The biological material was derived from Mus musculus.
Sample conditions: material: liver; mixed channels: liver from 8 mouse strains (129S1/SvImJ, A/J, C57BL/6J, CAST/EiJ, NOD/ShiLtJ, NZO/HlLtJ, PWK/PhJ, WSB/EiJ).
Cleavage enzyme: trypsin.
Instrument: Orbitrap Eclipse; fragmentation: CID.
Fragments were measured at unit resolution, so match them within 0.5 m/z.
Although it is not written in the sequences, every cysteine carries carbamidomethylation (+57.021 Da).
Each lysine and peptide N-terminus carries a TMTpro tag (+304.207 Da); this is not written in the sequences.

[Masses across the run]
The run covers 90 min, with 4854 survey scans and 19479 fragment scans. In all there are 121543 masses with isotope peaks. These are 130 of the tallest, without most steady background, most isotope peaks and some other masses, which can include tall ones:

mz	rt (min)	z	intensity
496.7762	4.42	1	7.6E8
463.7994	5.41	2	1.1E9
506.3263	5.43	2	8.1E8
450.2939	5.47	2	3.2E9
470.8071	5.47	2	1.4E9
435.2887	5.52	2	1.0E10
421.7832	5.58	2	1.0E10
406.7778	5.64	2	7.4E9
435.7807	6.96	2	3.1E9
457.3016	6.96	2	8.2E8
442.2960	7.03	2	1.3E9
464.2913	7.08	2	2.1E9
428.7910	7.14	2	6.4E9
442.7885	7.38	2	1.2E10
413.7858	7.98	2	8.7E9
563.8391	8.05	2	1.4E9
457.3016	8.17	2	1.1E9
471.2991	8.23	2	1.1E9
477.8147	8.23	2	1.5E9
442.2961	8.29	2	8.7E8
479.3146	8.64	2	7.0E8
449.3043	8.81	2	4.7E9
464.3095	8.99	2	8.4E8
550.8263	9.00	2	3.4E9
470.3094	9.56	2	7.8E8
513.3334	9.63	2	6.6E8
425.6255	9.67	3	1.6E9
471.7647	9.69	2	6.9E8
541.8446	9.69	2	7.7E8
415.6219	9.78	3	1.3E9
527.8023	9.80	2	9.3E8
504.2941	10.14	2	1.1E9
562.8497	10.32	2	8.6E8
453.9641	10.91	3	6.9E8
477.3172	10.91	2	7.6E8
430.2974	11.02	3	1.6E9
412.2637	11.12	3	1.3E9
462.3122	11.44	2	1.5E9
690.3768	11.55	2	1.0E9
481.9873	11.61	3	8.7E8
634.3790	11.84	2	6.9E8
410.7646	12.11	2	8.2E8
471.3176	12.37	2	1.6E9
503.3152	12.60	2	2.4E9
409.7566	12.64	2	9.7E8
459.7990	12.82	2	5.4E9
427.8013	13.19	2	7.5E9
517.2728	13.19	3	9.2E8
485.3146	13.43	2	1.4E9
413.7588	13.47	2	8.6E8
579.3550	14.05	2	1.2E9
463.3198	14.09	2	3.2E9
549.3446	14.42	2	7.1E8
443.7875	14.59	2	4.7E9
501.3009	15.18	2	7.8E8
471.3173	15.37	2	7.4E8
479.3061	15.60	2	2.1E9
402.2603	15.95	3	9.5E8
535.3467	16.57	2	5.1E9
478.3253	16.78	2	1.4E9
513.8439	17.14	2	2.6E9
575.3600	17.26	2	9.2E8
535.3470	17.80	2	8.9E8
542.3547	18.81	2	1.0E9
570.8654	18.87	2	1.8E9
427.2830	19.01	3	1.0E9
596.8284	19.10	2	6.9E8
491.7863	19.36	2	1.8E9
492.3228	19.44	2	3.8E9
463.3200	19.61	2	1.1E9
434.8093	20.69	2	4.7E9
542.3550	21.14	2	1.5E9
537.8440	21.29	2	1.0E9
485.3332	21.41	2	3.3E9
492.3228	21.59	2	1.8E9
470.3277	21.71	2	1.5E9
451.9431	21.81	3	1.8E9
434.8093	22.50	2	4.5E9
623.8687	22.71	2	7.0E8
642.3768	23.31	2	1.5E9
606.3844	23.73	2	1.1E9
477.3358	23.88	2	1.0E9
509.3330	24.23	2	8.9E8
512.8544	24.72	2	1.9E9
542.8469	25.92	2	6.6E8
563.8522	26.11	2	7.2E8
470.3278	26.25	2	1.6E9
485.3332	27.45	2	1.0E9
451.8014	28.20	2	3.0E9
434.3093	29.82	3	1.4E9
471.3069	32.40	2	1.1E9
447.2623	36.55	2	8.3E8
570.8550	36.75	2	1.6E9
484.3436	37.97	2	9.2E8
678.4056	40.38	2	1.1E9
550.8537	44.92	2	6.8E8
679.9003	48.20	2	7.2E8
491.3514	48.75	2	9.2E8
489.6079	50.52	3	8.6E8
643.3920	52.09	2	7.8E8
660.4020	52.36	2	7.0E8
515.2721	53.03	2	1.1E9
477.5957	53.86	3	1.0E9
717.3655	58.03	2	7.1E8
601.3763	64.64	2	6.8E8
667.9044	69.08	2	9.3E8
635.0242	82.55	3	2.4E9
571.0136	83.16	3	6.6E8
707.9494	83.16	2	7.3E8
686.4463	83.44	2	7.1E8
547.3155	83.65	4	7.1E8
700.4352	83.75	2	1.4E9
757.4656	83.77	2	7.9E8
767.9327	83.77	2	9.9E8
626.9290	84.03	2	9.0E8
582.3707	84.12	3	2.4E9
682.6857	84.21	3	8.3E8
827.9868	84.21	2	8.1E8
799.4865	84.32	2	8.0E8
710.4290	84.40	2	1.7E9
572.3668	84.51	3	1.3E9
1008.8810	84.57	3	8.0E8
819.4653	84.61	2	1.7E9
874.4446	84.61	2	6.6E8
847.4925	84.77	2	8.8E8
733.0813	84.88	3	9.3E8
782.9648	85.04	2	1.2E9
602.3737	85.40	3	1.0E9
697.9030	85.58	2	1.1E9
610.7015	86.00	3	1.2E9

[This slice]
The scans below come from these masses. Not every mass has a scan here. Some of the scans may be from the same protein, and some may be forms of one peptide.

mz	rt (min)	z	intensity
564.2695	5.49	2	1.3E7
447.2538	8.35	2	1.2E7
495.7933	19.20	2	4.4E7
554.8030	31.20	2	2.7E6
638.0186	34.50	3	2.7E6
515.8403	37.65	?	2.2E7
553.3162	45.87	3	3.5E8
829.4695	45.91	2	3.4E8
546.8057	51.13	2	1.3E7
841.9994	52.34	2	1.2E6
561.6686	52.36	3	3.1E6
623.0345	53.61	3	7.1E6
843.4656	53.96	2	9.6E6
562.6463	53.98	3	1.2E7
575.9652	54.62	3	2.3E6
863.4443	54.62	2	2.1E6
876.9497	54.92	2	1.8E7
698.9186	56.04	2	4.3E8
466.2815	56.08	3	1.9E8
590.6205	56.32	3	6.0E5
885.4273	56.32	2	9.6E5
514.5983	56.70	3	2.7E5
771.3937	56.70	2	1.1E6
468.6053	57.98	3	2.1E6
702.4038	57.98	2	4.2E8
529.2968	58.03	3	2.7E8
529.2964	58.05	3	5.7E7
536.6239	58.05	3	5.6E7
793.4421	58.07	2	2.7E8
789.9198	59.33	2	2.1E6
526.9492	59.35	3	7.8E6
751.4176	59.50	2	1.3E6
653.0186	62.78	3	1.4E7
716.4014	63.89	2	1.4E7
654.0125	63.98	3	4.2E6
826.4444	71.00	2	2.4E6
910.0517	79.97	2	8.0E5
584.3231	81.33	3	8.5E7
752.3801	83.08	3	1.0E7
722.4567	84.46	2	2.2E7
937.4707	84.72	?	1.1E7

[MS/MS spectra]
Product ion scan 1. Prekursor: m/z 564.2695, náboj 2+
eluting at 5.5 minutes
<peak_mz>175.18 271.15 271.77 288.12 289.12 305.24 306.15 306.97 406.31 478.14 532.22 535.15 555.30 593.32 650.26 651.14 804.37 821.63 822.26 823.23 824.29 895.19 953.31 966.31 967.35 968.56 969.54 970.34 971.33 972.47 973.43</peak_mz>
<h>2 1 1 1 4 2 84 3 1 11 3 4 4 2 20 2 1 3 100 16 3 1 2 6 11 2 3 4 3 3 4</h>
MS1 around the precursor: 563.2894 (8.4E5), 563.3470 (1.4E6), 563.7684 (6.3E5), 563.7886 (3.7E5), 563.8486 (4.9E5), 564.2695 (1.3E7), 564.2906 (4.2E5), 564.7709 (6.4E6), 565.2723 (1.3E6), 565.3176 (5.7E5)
Potential peptides:
1) TEDGDMR | 98%
Peaks accounted for: y1 = 175.18, y2-H2O = 288.12, y2-NH3 = 289.12, y2 = 306.15, y4 = 478.14, b2 = 535.15, parent-H2O++ = 555.30, y5 = 593.32, b3 = 650.26, b3 isotope = 651.14, b5-H2O = 804.37, b5 = 822.26, b5 isotope = 823.23, b6 = 953.31

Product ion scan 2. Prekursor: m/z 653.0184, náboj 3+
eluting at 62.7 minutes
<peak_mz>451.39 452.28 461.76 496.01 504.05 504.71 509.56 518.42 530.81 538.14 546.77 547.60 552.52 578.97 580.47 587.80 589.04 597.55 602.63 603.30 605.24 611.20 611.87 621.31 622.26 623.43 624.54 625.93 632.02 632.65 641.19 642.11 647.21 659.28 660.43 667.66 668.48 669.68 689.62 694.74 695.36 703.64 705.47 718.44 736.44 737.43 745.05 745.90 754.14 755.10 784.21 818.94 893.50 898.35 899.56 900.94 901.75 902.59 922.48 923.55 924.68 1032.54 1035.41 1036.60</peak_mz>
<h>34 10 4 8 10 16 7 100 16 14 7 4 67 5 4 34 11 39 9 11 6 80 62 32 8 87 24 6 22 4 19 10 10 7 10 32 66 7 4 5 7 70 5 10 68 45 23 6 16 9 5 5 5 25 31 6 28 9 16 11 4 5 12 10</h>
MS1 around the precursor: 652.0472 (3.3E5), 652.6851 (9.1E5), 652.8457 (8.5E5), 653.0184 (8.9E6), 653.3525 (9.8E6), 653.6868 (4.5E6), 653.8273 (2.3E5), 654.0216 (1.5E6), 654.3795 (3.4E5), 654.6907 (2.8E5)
Potential peptides:
1) SNDYNHWLATK | 99%
Peaks accounted for: y1 = 451.39, y1 isotope = 452.28, y5++ = 461.76, b6++ = 518.42, y6++ = 530.81, y2 = 552.52, y7++ = 587.80, b3-H2O = 603.30, b7++ = 611.20, b3 = 621.31, b3 isotope = 622.26, y3 = 623.43, y3 isotope = 624.54, parent-H2O+++ = 647.21, b8++ = 667.66, b9++ = 703.64, y4-H2O = 718.44, y4 = 736.44, b10-H2O++ = 745.05, b10++ = 754.14, b5 = 898.35, y5 = 922.48, y5 isotope = 923.55, b6 = 1035.41, b6 isotope = 1036.60

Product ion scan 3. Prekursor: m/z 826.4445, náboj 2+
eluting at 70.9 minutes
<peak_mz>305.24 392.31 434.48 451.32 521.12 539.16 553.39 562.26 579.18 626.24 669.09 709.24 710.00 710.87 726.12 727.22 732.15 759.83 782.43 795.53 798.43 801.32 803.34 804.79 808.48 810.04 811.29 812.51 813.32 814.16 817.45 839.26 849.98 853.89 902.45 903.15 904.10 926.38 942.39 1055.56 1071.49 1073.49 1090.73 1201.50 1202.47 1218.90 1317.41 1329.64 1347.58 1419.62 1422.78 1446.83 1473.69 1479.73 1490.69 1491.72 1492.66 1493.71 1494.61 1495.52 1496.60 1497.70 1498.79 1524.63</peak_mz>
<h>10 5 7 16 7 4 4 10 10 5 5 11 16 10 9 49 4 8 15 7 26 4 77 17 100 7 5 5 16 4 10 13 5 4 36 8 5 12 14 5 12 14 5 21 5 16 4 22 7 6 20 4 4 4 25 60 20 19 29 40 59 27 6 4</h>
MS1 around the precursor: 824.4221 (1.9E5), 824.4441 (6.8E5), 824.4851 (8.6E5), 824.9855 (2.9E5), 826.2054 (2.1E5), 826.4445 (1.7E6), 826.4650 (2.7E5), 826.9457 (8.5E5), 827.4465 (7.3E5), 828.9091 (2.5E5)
Potential peptides:
1) T(fo)FEESFQK | 90%
Peaks accounted for: y1 = 451.32, a2 = 553.39, y2-NH3 = 562.26, y2 = 579.18, y3-NH3 = 709.24, b3 = 710.00, y3 = 726.12, y4-H2O = 795.53, a4 = 811.29, y4 = 813.32, y4 isotope = 814.16, parent-H2O++ = 817.45, b4 = 839.26, b5 = 926.38, y5 = 942.39, b6-H2O = 1055.56, y6 = 1071.49, b6 = 1073.49, b7 = 1201.50, b7 isotope = 1202.47

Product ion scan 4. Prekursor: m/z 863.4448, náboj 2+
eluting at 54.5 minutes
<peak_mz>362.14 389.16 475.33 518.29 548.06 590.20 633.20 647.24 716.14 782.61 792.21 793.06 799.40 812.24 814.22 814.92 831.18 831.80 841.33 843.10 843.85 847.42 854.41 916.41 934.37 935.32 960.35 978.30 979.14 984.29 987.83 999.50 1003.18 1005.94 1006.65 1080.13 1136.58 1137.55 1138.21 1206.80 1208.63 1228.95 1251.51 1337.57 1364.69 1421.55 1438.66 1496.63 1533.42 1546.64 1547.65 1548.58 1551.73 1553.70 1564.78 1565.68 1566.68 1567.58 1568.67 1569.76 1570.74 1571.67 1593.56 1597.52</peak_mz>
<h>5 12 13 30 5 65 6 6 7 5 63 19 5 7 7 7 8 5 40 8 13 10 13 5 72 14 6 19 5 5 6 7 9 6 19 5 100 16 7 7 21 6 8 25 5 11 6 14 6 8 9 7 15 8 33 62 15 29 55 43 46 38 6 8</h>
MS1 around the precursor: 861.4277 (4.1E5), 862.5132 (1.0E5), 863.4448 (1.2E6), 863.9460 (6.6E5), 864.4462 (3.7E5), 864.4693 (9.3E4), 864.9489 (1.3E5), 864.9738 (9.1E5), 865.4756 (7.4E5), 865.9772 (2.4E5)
Potential peptides:
1) GLN(deam)SDSVTEETLR | 99%
Peaks accounted for: b1 = 362.14, y3 = 389.16, b2 = 475.33, y4 = 518.29, b3 = 590.20, y5 = 647.24, b5 = 792.21, b5 isotope = 793.06, y7 = 847.42, parent-H2O++ = 854.41, y8-H2O = 916.41, y8 = 934.37, y8 isotope = 935.32, b7-H2O = 960.35, b7 = 978.30, b7 isotope = 979.14, y10 = 1136.58, y10 isotope = 1137.55, b9 = 1208.63, y11 = 1251.51, b10 = 1337.57, y12 = 1364.69, b11-NH3 = 1421.55, b11 = 1438.66, b12 = 1551.73

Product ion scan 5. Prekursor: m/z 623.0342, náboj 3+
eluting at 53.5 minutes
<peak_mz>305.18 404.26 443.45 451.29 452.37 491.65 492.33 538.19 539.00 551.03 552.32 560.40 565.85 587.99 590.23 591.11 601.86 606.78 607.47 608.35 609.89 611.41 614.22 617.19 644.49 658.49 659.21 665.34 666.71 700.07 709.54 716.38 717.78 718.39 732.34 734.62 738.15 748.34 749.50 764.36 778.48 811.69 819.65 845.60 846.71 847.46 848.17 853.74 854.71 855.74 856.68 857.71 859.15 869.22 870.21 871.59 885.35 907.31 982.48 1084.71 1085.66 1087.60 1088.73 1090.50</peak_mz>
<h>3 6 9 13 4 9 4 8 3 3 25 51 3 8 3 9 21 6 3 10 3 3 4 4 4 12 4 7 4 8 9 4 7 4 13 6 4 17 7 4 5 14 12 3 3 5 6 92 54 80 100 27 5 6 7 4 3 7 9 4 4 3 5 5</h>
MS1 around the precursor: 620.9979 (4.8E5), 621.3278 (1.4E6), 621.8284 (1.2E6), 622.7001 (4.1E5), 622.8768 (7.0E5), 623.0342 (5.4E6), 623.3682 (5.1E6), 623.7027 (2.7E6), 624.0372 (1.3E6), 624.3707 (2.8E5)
Potential peptides: no confident match

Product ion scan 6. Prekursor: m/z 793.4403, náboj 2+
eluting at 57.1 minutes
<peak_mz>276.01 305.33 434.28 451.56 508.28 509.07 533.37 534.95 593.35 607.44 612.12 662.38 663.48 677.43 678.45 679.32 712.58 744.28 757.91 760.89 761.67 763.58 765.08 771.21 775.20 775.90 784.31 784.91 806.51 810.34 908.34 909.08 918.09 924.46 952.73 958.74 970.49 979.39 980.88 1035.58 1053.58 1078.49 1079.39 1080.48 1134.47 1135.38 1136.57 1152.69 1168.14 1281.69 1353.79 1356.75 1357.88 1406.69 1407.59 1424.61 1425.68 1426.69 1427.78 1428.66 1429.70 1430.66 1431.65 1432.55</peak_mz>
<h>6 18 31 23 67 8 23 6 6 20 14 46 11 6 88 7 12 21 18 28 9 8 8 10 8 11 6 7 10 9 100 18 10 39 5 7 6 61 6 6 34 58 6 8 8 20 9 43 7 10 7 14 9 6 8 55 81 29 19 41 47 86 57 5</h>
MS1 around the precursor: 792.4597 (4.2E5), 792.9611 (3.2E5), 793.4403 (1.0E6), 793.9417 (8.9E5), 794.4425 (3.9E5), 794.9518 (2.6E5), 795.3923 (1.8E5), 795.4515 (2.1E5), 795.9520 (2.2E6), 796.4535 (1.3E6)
Potential peptides:
1) EVEMDAVGK | 99%
Peaks accounted for: b1 = 434.28, y1 = 451.56, y2 = 508.28, b2 = 533.37, y3 = 607.44, b3 = 662.38, b3 isotope = 663.48, y4 = 678.45, y4 isotope = 679.32, parent-H2O++ = 784.31, b5 = 908.34, y6 = 924.46, b6 = 979.39, y7-H2O = 1035.58, y7 = 1053.58, b7 = 1078.49, b7 isotope = 1079.39, y8-H2O = 1134.47, b8 = 1135.38, b8 isotope = 1136.57, y8 = 1152.69

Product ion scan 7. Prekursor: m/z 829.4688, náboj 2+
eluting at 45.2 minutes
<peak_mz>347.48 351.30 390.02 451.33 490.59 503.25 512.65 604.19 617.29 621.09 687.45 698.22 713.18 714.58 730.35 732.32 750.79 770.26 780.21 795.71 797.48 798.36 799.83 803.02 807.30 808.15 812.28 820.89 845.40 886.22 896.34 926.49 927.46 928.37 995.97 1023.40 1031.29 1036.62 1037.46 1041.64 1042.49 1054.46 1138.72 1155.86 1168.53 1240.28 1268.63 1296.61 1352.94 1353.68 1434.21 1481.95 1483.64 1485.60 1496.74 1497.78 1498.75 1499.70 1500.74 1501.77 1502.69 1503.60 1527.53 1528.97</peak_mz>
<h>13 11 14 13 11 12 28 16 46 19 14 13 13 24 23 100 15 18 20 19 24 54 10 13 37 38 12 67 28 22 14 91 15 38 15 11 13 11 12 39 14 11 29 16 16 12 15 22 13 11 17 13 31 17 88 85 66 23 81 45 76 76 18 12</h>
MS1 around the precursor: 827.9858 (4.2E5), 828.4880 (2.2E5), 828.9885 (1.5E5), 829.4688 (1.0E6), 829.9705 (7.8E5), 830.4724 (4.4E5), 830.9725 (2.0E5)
Potential peptides:
1) GQNQPVLNITNR | 99%
Peaks accounted for: y3 = 390.02, y4 = 503.25, b3 = 604.19, y5 = 617.29, y6 = 730.35, b4 = 732.32, b5-NH3 = 812.28, y8 = 926.49, y8 isotope = 927.46, b6 = 928.37, b7 = 1041.64, b7 isotope = 1042.49, y9 = 1054.46, y10 = 1168.53, b9 = 1268.63, y11 = 1296.61, b11 = 1483.64

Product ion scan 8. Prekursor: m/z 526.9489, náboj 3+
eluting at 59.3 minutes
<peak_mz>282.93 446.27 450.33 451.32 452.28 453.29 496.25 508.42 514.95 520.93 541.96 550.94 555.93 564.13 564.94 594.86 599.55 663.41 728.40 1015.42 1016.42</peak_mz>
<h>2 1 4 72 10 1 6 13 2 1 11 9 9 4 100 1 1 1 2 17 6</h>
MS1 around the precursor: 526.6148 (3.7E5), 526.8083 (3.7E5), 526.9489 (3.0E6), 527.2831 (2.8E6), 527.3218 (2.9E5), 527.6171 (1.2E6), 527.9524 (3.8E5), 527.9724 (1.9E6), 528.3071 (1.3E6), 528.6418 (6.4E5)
Potential peptides:
1) YMES(fo)DGIK | 85%
Peaks accounted for: y1 = 451.32, y1 isotope = 452.28, b6++ = 508.42, b7-H2O++ = 555.93, b7++ = 564.94, b3 = 728.40, b6 = 1015.42, b6 isotope = 1016.42

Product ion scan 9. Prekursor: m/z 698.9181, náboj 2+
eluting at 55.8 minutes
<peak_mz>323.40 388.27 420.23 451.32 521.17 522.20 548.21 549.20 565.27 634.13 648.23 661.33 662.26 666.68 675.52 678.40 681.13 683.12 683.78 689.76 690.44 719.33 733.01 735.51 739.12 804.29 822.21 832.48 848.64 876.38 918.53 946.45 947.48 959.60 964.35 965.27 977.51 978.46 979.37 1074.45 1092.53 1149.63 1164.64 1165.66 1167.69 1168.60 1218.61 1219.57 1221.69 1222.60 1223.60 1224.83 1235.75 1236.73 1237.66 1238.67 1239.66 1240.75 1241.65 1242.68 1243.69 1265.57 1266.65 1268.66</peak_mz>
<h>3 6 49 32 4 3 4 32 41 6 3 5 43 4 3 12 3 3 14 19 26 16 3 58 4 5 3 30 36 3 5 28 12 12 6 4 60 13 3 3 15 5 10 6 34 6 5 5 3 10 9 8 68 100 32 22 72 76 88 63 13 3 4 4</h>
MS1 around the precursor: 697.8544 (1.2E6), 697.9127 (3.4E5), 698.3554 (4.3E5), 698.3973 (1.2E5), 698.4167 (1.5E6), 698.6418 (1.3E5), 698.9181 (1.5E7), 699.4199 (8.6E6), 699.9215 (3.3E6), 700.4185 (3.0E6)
Potential peptides:
1) DELGLNK | 99%
Peaks accounted for: b1 = 420.23, y1 = 451.32, a2 = 521.17, y2-NH3 = 548.21, b2 = 549.20, y2 = 565.27, y3-NH3 = 661.33, b3 = 662.26, y3 = 678.40, parent-H2O++ = 689.76, b4 = 719.33, y4 = 735.51, b5 = 832.48, y5 = 848.64, a6 = 918.53, b6 = 946.45, b6 isotope = 947.48, y6-H2O = 959.60, y6 = 977.51, y6 isotope = 978.46

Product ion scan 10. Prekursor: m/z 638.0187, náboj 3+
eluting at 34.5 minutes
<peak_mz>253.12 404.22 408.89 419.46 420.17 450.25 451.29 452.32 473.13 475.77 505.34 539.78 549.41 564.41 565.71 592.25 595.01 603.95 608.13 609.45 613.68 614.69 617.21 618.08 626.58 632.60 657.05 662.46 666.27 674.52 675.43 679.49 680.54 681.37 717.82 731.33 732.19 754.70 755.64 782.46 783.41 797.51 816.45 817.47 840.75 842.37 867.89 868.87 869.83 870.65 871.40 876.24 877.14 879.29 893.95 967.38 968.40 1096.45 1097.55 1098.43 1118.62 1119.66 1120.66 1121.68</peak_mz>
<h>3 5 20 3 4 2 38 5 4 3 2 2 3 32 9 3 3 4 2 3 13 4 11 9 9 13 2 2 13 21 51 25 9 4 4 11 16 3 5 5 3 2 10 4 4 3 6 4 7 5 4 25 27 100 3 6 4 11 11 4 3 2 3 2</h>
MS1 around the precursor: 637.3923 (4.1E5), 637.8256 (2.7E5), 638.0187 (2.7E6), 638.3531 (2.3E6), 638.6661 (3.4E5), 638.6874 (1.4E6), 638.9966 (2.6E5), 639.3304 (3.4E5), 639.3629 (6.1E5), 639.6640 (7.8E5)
Potential peptides:
1) VTYNGQEHDIK | 99%
Peaks accounted for: b1 = 404.22, y4++ = 408.89, b5++ = 420.17, y1 = 451.29, y1 isotope = 452.32, b2 = 505.34, y2 = 564.41, y7++ = 565.71, b8++ = 617.21, b9-NH3++ or b9-H2O++ = 666.27, y3 = 679.49, y3 isotope = 680.54, b10++ = 731.33, b4 = 782.46, b4 isotope = 783.41, y4 = 816.45, y4 isotope = 817.47, b6 = 967.38, b6 isotope = 968.40, b7 = 1096.45

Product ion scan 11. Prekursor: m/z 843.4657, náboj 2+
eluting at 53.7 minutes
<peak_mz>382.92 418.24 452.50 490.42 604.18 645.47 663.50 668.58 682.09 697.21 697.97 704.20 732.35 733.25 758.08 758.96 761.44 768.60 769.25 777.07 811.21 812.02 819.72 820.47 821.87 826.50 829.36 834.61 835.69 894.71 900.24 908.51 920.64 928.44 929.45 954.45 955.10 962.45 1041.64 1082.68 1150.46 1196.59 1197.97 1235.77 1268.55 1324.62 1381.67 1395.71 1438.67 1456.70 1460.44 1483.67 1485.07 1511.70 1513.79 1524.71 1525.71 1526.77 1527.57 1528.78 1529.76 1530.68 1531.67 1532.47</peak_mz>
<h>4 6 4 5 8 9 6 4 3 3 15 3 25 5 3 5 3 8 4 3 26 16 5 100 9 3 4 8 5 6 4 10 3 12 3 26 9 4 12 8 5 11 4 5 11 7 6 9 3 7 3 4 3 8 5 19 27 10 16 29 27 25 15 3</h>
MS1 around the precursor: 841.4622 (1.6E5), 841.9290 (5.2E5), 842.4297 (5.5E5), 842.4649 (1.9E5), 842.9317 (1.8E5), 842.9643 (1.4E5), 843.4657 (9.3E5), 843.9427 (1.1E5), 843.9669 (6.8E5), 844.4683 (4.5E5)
Against scan 7, the neutral mass is about 27.99 Da heavier. Shared peaks include scan 7's b3, b4, b6, b7 and b9. Moved by the same mass: that scan's b11 to 1511.70, y3 to 418.24, y5 to 645.47, y8 to 954.45, y9 to 1082.68.
Potential peptides:
1) GQNQPVLNIT(fo)NR | 85%
Peaks accounted for: y3 = 418.24, b2 = 490.42, b3 = 604.18, y5 = 645.47, a4 = 704.20, b4 = 732.35, b4 isotope = 733.25, b5-H2O = 811.21, b5-H2O isotope = 812.02, b5 = 829.36, parent-H2O++ = 834.61, b6 = 928.44, b6 isotope = 929.45, y8 = 954.45, b7 = 1041.64, y9 = 1082.68, y10 = 1196.59, b9 = 1268.55, y11 = 1324.62, a11 = 1483.67, b11 = 1511.70

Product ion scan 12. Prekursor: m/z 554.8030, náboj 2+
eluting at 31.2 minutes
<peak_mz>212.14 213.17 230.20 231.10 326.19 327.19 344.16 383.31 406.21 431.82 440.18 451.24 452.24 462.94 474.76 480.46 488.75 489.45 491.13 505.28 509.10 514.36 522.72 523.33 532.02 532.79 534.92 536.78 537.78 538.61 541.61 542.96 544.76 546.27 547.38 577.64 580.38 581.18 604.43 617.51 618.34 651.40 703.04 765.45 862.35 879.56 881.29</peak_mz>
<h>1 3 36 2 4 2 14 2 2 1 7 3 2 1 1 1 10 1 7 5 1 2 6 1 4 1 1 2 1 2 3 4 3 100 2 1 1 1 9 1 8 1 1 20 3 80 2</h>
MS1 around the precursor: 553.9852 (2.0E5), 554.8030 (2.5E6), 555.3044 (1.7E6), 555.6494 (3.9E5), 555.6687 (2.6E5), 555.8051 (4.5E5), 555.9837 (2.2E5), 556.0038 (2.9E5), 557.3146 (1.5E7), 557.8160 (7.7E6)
Potential peptides:
1) TVLM(ox)NPN | 99%
Peaks accounted for: y2-NH3 = 213.17, y2 = 230.20, y3-H2O = 326.19, y3 = 344.16, b1 = 406.21, y4 = 491.13, b2 = 505.28, parent-H2O++ = 546.27, y5 = 604.43, b3 = 618.34, b4 = 765.45, b5-NH3 = 862.35, b5 = 879.56

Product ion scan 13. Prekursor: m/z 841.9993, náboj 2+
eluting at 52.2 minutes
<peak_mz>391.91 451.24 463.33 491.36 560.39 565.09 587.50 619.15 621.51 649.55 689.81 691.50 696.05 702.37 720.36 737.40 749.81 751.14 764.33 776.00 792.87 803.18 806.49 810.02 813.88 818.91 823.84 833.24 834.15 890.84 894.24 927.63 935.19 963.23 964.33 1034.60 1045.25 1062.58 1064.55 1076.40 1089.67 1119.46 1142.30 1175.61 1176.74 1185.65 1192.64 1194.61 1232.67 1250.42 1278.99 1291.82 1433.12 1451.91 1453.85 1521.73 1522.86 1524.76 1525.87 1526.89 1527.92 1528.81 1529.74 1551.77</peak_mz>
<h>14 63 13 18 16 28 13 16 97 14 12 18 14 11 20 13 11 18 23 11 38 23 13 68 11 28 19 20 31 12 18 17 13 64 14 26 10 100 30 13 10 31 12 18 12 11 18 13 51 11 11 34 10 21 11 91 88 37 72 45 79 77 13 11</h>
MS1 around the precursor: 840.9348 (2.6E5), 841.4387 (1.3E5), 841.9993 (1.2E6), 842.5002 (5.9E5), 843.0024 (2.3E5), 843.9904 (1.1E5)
Potential peptides:
1) SVQTNEVGLK | 99%
Peaks accounted for: y1 = 451.24, a2 = 463.33, b2 = 491.36, b3 = 619.15, y3 = 621.51, b4-H2O or y4-H2O = 702.37, b4 or y4 = 720.36, parent-H2O++ = 833.24, b6 or y6 = 963.23, b7 = 1062.58, y7 = 1064.55, b8 = 1119.46, y8-NH3 = 1175.61, y8-NH3 isotope = 1176.74, y8 = 1192.64, b9 = 1232.67, y9 = 1291.82

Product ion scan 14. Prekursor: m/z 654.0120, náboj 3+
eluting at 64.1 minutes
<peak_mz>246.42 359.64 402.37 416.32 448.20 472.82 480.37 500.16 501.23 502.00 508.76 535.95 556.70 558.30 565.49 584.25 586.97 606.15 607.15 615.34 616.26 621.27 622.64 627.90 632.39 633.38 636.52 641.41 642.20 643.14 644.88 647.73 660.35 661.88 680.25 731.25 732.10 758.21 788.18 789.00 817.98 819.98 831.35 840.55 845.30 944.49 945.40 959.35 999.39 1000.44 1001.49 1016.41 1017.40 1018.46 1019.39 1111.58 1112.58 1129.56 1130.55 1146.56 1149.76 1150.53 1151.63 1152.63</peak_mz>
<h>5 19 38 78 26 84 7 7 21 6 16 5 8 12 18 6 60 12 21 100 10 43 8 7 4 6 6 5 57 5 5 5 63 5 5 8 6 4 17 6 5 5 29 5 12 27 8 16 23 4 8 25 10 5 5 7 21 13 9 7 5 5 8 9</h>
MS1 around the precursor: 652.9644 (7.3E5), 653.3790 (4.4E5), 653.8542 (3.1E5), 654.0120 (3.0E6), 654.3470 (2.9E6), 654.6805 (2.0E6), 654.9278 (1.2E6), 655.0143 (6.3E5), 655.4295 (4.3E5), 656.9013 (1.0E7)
Potential peptides:
1) MANPIIGNGGAPDTTAR | 99%
Peaks accounted for: b4++ = 359.64, b5++ = 416.32, y4 = 448.20, b6++ = 472.82, y10++ = 480.37, b7++ = 501.23, y11++ = 508.76, y12-NH3++ or y12-H2O++ = 556.70, b8++ = 558.30, y12++ = 565.49, b9++ = 586.97, b10++ = 615.34, b3 = 621.27, y6 = 660.35, y7 = 731.25, b5 = 831.35, y9 = 845.30, b6 = 944.49, b6 isotope = 945.40, y10 = 959.35, y11-NH3 = 999.39, y11-NH3 isotope = 1000.44, b7 = 1001.49, y11 = 1016.41, y11 isotope = 1017.40, y12 = 1129.56, y12 isotope = 1130.55

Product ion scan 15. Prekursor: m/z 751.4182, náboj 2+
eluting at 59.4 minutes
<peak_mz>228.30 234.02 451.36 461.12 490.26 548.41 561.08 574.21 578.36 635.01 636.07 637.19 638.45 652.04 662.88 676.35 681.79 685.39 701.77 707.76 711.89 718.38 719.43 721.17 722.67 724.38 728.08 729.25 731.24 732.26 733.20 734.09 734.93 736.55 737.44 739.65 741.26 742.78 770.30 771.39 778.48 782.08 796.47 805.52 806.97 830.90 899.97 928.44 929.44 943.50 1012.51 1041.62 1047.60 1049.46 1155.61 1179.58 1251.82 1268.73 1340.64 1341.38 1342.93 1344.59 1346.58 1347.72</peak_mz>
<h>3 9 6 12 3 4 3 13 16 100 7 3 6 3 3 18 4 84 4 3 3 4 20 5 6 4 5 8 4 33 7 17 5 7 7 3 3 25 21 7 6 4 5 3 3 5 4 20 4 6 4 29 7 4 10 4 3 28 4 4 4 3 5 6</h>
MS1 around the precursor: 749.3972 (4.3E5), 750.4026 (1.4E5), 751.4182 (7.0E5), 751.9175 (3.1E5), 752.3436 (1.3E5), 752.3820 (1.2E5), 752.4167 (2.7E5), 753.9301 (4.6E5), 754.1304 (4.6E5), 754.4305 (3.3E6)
Compared with scan 7, this peptide measures about 156.10 Da lighter. The peaks in common include scan 7's b4, b6, b7 and b9. Moved by the same mass: that scan's y3 to 234.02 (y2 here), y5 to 461.12 (y4 here), y6 to 574.21 (y5 here), y8 to 770.30 (y7 here), y10 to 1012.51 (y9 here).
Potential peptides:
1) GQNQPVLNITN | 99%
Peaks accounted for: y2 = 234.02, y4 = 461.12, b2 = 490.26, y5 = 574.21, b4 = 732.26, b4 isotope = 733.20, y7 = 770.30, y7 isotope = 771.39, b6 = 928.44, b6 isotope = 929.44, y9 = 1012.51, b7 = 1041.62, b8 = 1155.61, b9 = 1268.73

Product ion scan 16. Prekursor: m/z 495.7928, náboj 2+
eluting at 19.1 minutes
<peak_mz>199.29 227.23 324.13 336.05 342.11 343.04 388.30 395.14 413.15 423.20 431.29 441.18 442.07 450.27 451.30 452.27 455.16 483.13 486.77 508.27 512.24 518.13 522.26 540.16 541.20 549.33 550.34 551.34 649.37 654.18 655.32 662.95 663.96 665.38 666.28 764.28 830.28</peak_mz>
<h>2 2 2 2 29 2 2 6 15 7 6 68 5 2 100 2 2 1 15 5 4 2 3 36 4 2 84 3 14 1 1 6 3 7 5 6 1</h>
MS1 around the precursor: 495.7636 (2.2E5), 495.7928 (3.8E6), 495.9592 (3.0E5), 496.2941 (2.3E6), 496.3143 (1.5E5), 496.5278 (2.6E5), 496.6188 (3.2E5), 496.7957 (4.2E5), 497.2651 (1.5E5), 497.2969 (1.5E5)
Potential peptides: none found

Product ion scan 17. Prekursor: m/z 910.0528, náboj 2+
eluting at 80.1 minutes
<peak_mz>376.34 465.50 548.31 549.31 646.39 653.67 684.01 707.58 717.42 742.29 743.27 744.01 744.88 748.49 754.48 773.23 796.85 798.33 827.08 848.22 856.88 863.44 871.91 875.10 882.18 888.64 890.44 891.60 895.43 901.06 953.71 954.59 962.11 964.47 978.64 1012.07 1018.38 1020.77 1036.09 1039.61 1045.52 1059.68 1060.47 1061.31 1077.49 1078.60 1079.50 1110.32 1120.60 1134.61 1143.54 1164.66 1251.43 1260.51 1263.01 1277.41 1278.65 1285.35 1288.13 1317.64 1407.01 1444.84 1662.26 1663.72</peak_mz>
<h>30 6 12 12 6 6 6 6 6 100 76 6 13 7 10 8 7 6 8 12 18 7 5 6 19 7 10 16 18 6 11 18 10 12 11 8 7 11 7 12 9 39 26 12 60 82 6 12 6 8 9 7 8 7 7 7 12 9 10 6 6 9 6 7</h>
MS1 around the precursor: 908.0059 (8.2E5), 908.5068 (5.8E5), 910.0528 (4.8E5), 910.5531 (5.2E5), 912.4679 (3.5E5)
Potential peptides:
1) APQVYTIPPPK | 40%
Peaks accounted for: b1 = 376.34, y2 = 548.31, y4 = 742.29, b5 = 863.44, parent-H2O++ = 901.06, b6 = 964.47, b7-H2O = 1059.68, b7 = 1077.49

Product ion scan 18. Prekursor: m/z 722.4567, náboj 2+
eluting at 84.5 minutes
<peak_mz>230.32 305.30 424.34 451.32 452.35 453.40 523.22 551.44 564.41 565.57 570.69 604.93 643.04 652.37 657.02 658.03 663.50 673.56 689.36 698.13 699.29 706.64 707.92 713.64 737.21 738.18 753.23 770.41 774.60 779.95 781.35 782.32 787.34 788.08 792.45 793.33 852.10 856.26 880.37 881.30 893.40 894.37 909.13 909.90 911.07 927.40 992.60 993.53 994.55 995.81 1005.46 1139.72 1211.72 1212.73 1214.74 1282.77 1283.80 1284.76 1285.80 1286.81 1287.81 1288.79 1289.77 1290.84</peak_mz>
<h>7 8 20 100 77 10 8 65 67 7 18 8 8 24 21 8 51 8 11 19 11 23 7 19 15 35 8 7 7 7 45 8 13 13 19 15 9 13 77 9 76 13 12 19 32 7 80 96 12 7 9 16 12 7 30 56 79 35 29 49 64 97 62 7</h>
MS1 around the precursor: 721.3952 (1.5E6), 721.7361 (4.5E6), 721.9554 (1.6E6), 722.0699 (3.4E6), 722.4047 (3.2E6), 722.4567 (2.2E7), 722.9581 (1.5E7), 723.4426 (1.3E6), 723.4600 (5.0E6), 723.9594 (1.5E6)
Potential peptides:
1) FVTEVIK | 99%
Peaks accounted for: a1 = 424.34, y1 = 451.32, a2 = 523.22, b2 = 551.44, y2 = 564.41, y2 isotope = 565.57, b3 = 652.37, y3 = 663.50, parent-H2O++ = 713.64, y4-H2O = 774.60, b4 = 781.35, b4 isotope = 782.32, y4 = 792.45, b5 = 880.37, b5 isotope = 881.30, y5 = 893.40, y5 isotope = 894.37, y6 = 992.60, b6 = 993.53, b6 isotope = 994.55

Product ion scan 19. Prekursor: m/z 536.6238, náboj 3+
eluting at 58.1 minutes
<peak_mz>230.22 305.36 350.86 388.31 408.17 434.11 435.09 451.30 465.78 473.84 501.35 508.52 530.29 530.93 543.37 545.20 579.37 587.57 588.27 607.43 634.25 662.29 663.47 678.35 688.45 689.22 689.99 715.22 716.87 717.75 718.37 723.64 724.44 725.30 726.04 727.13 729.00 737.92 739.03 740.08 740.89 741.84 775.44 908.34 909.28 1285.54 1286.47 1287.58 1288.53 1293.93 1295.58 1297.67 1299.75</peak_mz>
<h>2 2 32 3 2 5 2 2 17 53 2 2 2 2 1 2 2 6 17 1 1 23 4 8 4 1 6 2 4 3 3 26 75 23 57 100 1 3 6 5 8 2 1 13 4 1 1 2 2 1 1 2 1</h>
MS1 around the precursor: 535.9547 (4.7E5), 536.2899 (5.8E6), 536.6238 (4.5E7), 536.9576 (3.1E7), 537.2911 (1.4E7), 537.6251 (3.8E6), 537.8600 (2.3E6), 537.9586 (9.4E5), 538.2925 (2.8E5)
Potential peptides:
1) EVEMDAVGK + a sodium ion in place of a proton (+21.982 Da) (site open) | 40%
Peaks accounted for: b4-H2O++ = 388.31, b1 = 434.11, b1 isotope = 435.09, y1 = 451.30, b5++ = 465.78, y6++ = 473.84, b6++ = 501.35, y2 = 508.52, y8++ = 588.27, b3 = 662.29, b3 isotope = 663.47, y4 = 678.35

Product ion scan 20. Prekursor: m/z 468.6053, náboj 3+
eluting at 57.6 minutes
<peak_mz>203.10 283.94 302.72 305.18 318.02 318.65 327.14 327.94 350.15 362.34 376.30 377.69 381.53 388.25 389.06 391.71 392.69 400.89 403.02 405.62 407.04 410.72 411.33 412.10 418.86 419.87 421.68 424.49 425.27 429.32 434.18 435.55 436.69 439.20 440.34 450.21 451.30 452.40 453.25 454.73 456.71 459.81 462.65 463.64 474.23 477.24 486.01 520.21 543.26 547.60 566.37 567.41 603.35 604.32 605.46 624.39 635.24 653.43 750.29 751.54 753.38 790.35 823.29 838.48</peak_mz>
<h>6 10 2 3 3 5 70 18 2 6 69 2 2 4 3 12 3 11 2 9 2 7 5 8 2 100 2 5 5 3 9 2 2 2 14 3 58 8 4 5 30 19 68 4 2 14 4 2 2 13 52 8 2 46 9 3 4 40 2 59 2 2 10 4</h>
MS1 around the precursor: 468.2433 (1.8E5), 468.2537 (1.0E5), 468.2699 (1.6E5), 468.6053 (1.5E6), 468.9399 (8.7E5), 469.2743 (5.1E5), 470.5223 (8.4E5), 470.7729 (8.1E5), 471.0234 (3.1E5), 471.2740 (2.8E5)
Potential peptides:
1) EIGFSDK | 99%
Peaks accounted for: y2++ = 283.94, y3++ = 327.14, b4++ = 376.30, y4-H2O++ = 391.71, y4++ = 400.89, b5++ = 419.87, y5++ = 429.32, b1 = 434.18, y1 = 451.30, y1 isotope = 452.40, parent-H2O+++ = 462.65, y6++ = 486.01, b2 = 547.60, y2 = 566.37, y2 isotope = 567.41, b3 = 604.32, b3 isotope = 605.46, y3 = 653.43, b4 = 751.54, b5 = 838.48

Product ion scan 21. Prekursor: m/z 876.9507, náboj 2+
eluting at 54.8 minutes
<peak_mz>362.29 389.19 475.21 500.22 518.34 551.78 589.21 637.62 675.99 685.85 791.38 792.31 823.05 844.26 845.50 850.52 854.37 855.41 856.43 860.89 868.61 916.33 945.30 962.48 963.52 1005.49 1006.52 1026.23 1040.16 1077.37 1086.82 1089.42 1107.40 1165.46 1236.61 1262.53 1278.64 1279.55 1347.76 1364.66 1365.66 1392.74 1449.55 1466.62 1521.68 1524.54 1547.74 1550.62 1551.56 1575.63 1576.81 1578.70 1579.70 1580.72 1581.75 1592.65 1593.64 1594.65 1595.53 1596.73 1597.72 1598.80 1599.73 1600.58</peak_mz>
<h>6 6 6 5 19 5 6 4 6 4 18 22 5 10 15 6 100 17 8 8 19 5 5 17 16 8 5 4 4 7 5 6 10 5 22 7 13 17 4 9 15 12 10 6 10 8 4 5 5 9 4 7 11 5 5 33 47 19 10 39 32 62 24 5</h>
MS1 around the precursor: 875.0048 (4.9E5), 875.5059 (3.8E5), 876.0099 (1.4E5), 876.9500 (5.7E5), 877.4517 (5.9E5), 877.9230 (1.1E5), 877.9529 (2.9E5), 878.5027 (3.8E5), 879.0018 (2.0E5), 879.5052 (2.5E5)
Potential peptides:
1) GLNSDS(fo)VTEETLR | 35%
Peaks accounted for: b1 = 362.29, y3 = 389.19, b2 = 475.21, y4-H2O = 500.22, y4 = 518.34, b3 = 589.21, b5 = 791.38, y8 = 962.48, b7 = 1005.49, b7 isotope = 1006.52, y9 = 1077.37, b8-NH3 = 1089.42, y11 = 1278.64, b10-NH3 = 1347.76, b10 = 1364.66, b12 = 1578.70

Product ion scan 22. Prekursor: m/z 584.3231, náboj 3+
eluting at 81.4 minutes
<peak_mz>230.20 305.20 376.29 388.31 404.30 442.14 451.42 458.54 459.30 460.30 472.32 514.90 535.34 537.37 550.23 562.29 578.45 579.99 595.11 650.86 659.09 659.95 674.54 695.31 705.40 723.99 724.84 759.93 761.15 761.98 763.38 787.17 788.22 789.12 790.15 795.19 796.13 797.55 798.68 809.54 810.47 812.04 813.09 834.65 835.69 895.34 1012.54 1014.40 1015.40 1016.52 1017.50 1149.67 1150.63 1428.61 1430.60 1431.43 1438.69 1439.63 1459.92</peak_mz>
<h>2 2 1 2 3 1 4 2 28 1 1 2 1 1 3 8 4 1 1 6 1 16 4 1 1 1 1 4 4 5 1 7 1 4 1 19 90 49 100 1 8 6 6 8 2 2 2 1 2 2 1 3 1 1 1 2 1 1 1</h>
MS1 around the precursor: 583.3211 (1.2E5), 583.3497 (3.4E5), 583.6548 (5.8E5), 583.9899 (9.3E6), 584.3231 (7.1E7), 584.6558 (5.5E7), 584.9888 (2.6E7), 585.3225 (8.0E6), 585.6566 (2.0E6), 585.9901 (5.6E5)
Potential peptides:
1) VMIGESIDEK with a sodium ion in place of a proton (+21.982 Da) (unlocalised) | 40%
Peaks accounted for: b1 = 404.30, y1 = 451.42, y5++ = 459.30, parent-H2O+++ = 578.45, b9++ = 650.86, y9++ = 674.54, b5 = 834.65, b5 isotope = 835.69, b8 = 1149.67, b8 isotope = 1150.63

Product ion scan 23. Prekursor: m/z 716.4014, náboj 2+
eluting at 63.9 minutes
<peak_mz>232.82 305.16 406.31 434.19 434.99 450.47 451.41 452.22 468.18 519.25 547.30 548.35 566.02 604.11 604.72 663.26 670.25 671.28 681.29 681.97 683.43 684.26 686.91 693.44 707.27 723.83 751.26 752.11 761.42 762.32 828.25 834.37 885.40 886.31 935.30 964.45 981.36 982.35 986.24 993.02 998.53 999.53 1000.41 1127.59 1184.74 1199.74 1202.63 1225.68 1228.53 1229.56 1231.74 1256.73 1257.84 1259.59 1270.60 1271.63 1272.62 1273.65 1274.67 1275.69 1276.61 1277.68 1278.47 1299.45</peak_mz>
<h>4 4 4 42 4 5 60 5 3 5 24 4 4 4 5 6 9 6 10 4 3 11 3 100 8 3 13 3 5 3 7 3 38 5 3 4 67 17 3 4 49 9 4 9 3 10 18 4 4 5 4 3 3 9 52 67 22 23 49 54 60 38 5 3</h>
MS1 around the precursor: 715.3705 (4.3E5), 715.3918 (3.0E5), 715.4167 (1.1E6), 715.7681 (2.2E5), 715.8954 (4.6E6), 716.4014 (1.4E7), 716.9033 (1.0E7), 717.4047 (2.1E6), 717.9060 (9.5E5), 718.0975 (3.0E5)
Against scan 20, the neutral mass is about 27.99 Da heavier. Shared peaks include scan 20's b1, b2, b4 and y1. Moved by the same mass: that scan's y3 to 681.29.
Potential peptides:
1) EIGFS(fo)DK | 90%
Peaks accounted for: b1 = 434.19, y1 = 451.41, y1 isotope = 452.22, a2 = 519.25, b2 = 547.30, y3-H2O = 663.26, y3 = 681.29, parent-H2O++ = 707.27, b4 = 751.26, b4 isotope = 752.11, y5 = 885.40, y5 isotope = 886.31, b6-NH3 = 964.45, b6 = 981.36, b6 isotope = 982.35, y6 = 998.53, y6 isotope = 999.53

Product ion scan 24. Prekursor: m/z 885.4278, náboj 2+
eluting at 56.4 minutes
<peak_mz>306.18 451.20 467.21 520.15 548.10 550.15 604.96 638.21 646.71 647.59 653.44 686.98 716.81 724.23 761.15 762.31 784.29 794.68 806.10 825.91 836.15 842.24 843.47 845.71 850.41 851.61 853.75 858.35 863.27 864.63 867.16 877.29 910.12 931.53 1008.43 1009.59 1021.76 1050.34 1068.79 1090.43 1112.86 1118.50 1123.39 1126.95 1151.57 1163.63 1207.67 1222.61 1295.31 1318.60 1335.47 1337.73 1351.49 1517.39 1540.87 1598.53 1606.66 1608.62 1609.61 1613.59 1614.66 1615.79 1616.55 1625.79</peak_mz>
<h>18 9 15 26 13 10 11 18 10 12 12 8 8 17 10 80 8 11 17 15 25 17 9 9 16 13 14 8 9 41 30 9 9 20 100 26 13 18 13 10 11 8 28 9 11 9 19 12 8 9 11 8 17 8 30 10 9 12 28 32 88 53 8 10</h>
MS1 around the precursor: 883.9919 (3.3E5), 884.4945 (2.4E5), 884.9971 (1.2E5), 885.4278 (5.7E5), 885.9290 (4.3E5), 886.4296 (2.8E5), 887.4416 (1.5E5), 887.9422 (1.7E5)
Potential peptides:
1) NEVDMSNIQEMR | 99%
Peaks accounted for: y2 = 306.18, a2 = 520.15, b2 = 548.10, b4 = 762.31, y7 = 877.29, y8 = 1008.43, y8 isotope = 1009.59, y9 = 1123.39, b8 = 1207.67, y10 = 1222.61, b9-NH3 = 1318.60, b9 = 1335.47, y11 = 1351.49

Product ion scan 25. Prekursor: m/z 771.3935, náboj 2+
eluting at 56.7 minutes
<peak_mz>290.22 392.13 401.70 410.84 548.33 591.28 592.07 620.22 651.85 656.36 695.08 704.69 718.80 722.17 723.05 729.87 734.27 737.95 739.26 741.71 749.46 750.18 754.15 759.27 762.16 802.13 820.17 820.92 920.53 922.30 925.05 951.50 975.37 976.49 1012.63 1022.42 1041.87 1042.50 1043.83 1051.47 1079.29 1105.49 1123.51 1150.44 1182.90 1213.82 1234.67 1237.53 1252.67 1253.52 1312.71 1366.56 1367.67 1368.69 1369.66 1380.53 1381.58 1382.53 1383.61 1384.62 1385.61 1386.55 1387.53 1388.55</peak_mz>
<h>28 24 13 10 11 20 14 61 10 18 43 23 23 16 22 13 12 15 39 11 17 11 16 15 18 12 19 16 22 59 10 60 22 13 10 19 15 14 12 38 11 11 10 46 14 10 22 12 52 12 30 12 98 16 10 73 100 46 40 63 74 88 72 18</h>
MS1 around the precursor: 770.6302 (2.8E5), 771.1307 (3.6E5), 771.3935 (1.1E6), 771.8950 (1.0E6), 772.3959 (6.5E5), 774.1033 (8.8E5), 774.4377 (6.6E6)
Potential peptides:
1) SVESIMATEDR | 99%
Peaks accounted for: y2 = 290.22, b1 = 392.13, y5 = 591.28, b3 = 620.22, y6 = 722.17, y8 = 922.30, b6 = 951.50, b7 = 1022.42, y9 = 1051.47, b8-H2O = 1105.49, b8 = 1123.51, y10 = 1150.44, b9-H2O = 1234.67, b9 = 1252.67, b9 isotope = 1253.52, b10 = 1367.67, b10 isotope = 1368.69

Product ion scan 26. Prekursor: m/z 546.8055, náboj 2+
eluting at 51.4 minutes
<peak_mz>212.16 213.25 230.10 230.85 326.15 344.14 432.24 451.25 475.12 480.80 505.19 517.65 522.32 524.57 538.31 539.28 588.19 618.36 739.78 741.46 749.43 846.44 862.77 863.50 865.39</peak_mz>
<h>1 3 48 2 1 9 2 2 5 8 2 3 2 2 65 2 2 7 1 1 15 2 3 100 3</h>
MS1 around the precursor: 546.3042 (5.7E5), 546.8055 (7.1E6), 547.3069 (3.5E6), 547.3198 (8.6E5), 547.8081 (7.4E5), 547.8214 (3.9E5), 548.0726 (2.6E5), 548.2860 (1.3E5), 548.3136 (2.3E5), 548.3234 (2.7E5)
Compared with scan 12, this peptide measures about 15.99 Da lighter. The peaks in common include that scan's b3, y2 and y3. Moved by the same mass: scan 12's b4 to 749.43, b5 to 863.50, y4 to 475.12.
Potential peptides:
1) TVLMNPN | 98%
Peaks accounted for: y2 = 230.10, y3-H2O = 326.15, y3 = 344.14, y4 = 475.12, b3 = 618.36, b4 = 749.43, b5-NH3 = 846.44, b5 = 863.50

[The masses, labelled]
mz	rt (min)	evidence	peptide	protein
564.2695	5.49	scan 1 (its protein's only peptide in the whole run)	TEDGDMR	Lgals3bp (rests on one peptide)
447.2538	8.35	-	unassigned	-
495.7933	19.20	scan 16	unassigned	-
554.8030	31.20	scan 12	TVLM(ox)NPN	Cps1
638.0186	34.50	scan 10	VTYNGQEHDIK	Cps1
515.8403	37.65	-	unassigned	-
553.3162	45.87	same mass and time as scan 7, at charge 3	GQNQPVLNITNR	Cps1
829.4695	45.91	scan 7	GQNQPVLNITNR	Cps1
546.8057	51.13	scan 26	TVLMNPN	Cps1
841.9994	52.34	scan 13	SVQTNEVGLK	Cps1
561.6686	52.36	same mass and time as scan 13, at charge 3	SVQTNEVGLK	Cps1
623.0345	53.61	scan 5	unassigned	-
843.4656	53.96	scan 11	GQNQPVLNIT(fo)NR	Cps1
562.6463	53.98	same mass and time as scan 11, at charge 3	GQNQPVLNIT(fo)NR	Cps1
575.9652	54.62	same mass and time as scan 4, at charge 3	GLN(deam)SDSVTEETLR	Cps1
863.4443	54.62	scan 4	GLN(deam)SDSVTEETLR	Cps1
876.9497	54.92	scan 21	GLNSDS(fo)VTEETLR (only a guess)	Cps1, if the peptide is right
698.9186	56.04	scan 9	DELGLNK	Cps1
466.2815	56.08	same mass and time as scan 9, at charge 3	DELGLNK	Cps1
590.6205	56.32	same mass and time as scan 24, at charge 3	NEVDMSNIQEMR	Dlst
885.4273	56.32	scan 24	NEVDMSNIQEMR	Dlst
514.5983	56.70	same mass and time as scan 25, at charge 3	SVESIMATEDR	Cps1
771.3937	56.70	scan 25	SVESIMATEDR	Cps1
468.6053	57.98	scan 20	EIGFSDK	Cps1
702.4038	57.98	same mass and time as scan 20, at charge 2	EIGFSDK	Cps1
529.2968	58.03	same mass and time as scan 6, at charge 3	EVEMDAVGK	Cps1
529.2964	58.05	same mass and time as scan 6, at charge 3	EVEMDAVGK	Cps1
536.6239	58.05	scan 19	EVEMDAVGK with a sodium ion in place of a proton (+21.982 Da) (unlocalised) (only a guess)	Cps1, if the peptide is right
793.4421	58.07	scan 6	EVEMDAVGK	Cps1
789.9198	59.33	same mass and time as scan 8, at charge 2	YMES(fo)DGIK	Cps1
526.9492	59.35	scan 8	YMES(fo)DGIK	Cps1
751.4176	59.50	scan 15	GQNQPVLNITN	Cps1
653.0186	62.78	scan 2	SNDYNHWLATK	Cps1
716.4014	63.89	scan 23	EIGFS(fo)DK	Cps1
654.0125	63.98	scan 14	MANPIIGNGGAPDTTAR	Cps1
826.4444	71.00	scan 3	T(fo)FEESFQK	Cps1
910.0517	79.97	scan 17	APQVYTIPPPK (only a guess)	a variant or close relative of Igh, if the peptide is right
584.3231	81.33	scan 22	VMIGESIDEK plus a sodium ion in place of a proton (+21.982 Da), site not determined (only a guess)	Cps1, if the peptide is right
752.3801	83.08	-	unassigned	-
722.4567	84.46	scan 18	FVTEVIK	Cps1
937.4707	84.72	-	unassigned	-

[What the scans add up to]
- Scans 2, 3, 4, 6, 7, 8, 9, 10, 11, 12, 13, 14, 15, 18, 20, 23, 25 and 26: 15 peptides of Carbamoyl-phosphate synthase [ammonia], mitochondrial (Cps1, Q8C196). These scans cover residues 96-127, 137-147, 317-328, 459-465, 468-477, 491-497, 537-547, 804-811, 893-905, 909-915, 960-970 and 1175-1183 of its 1500 residues. Scans 19, 21 and 22 may belong here too.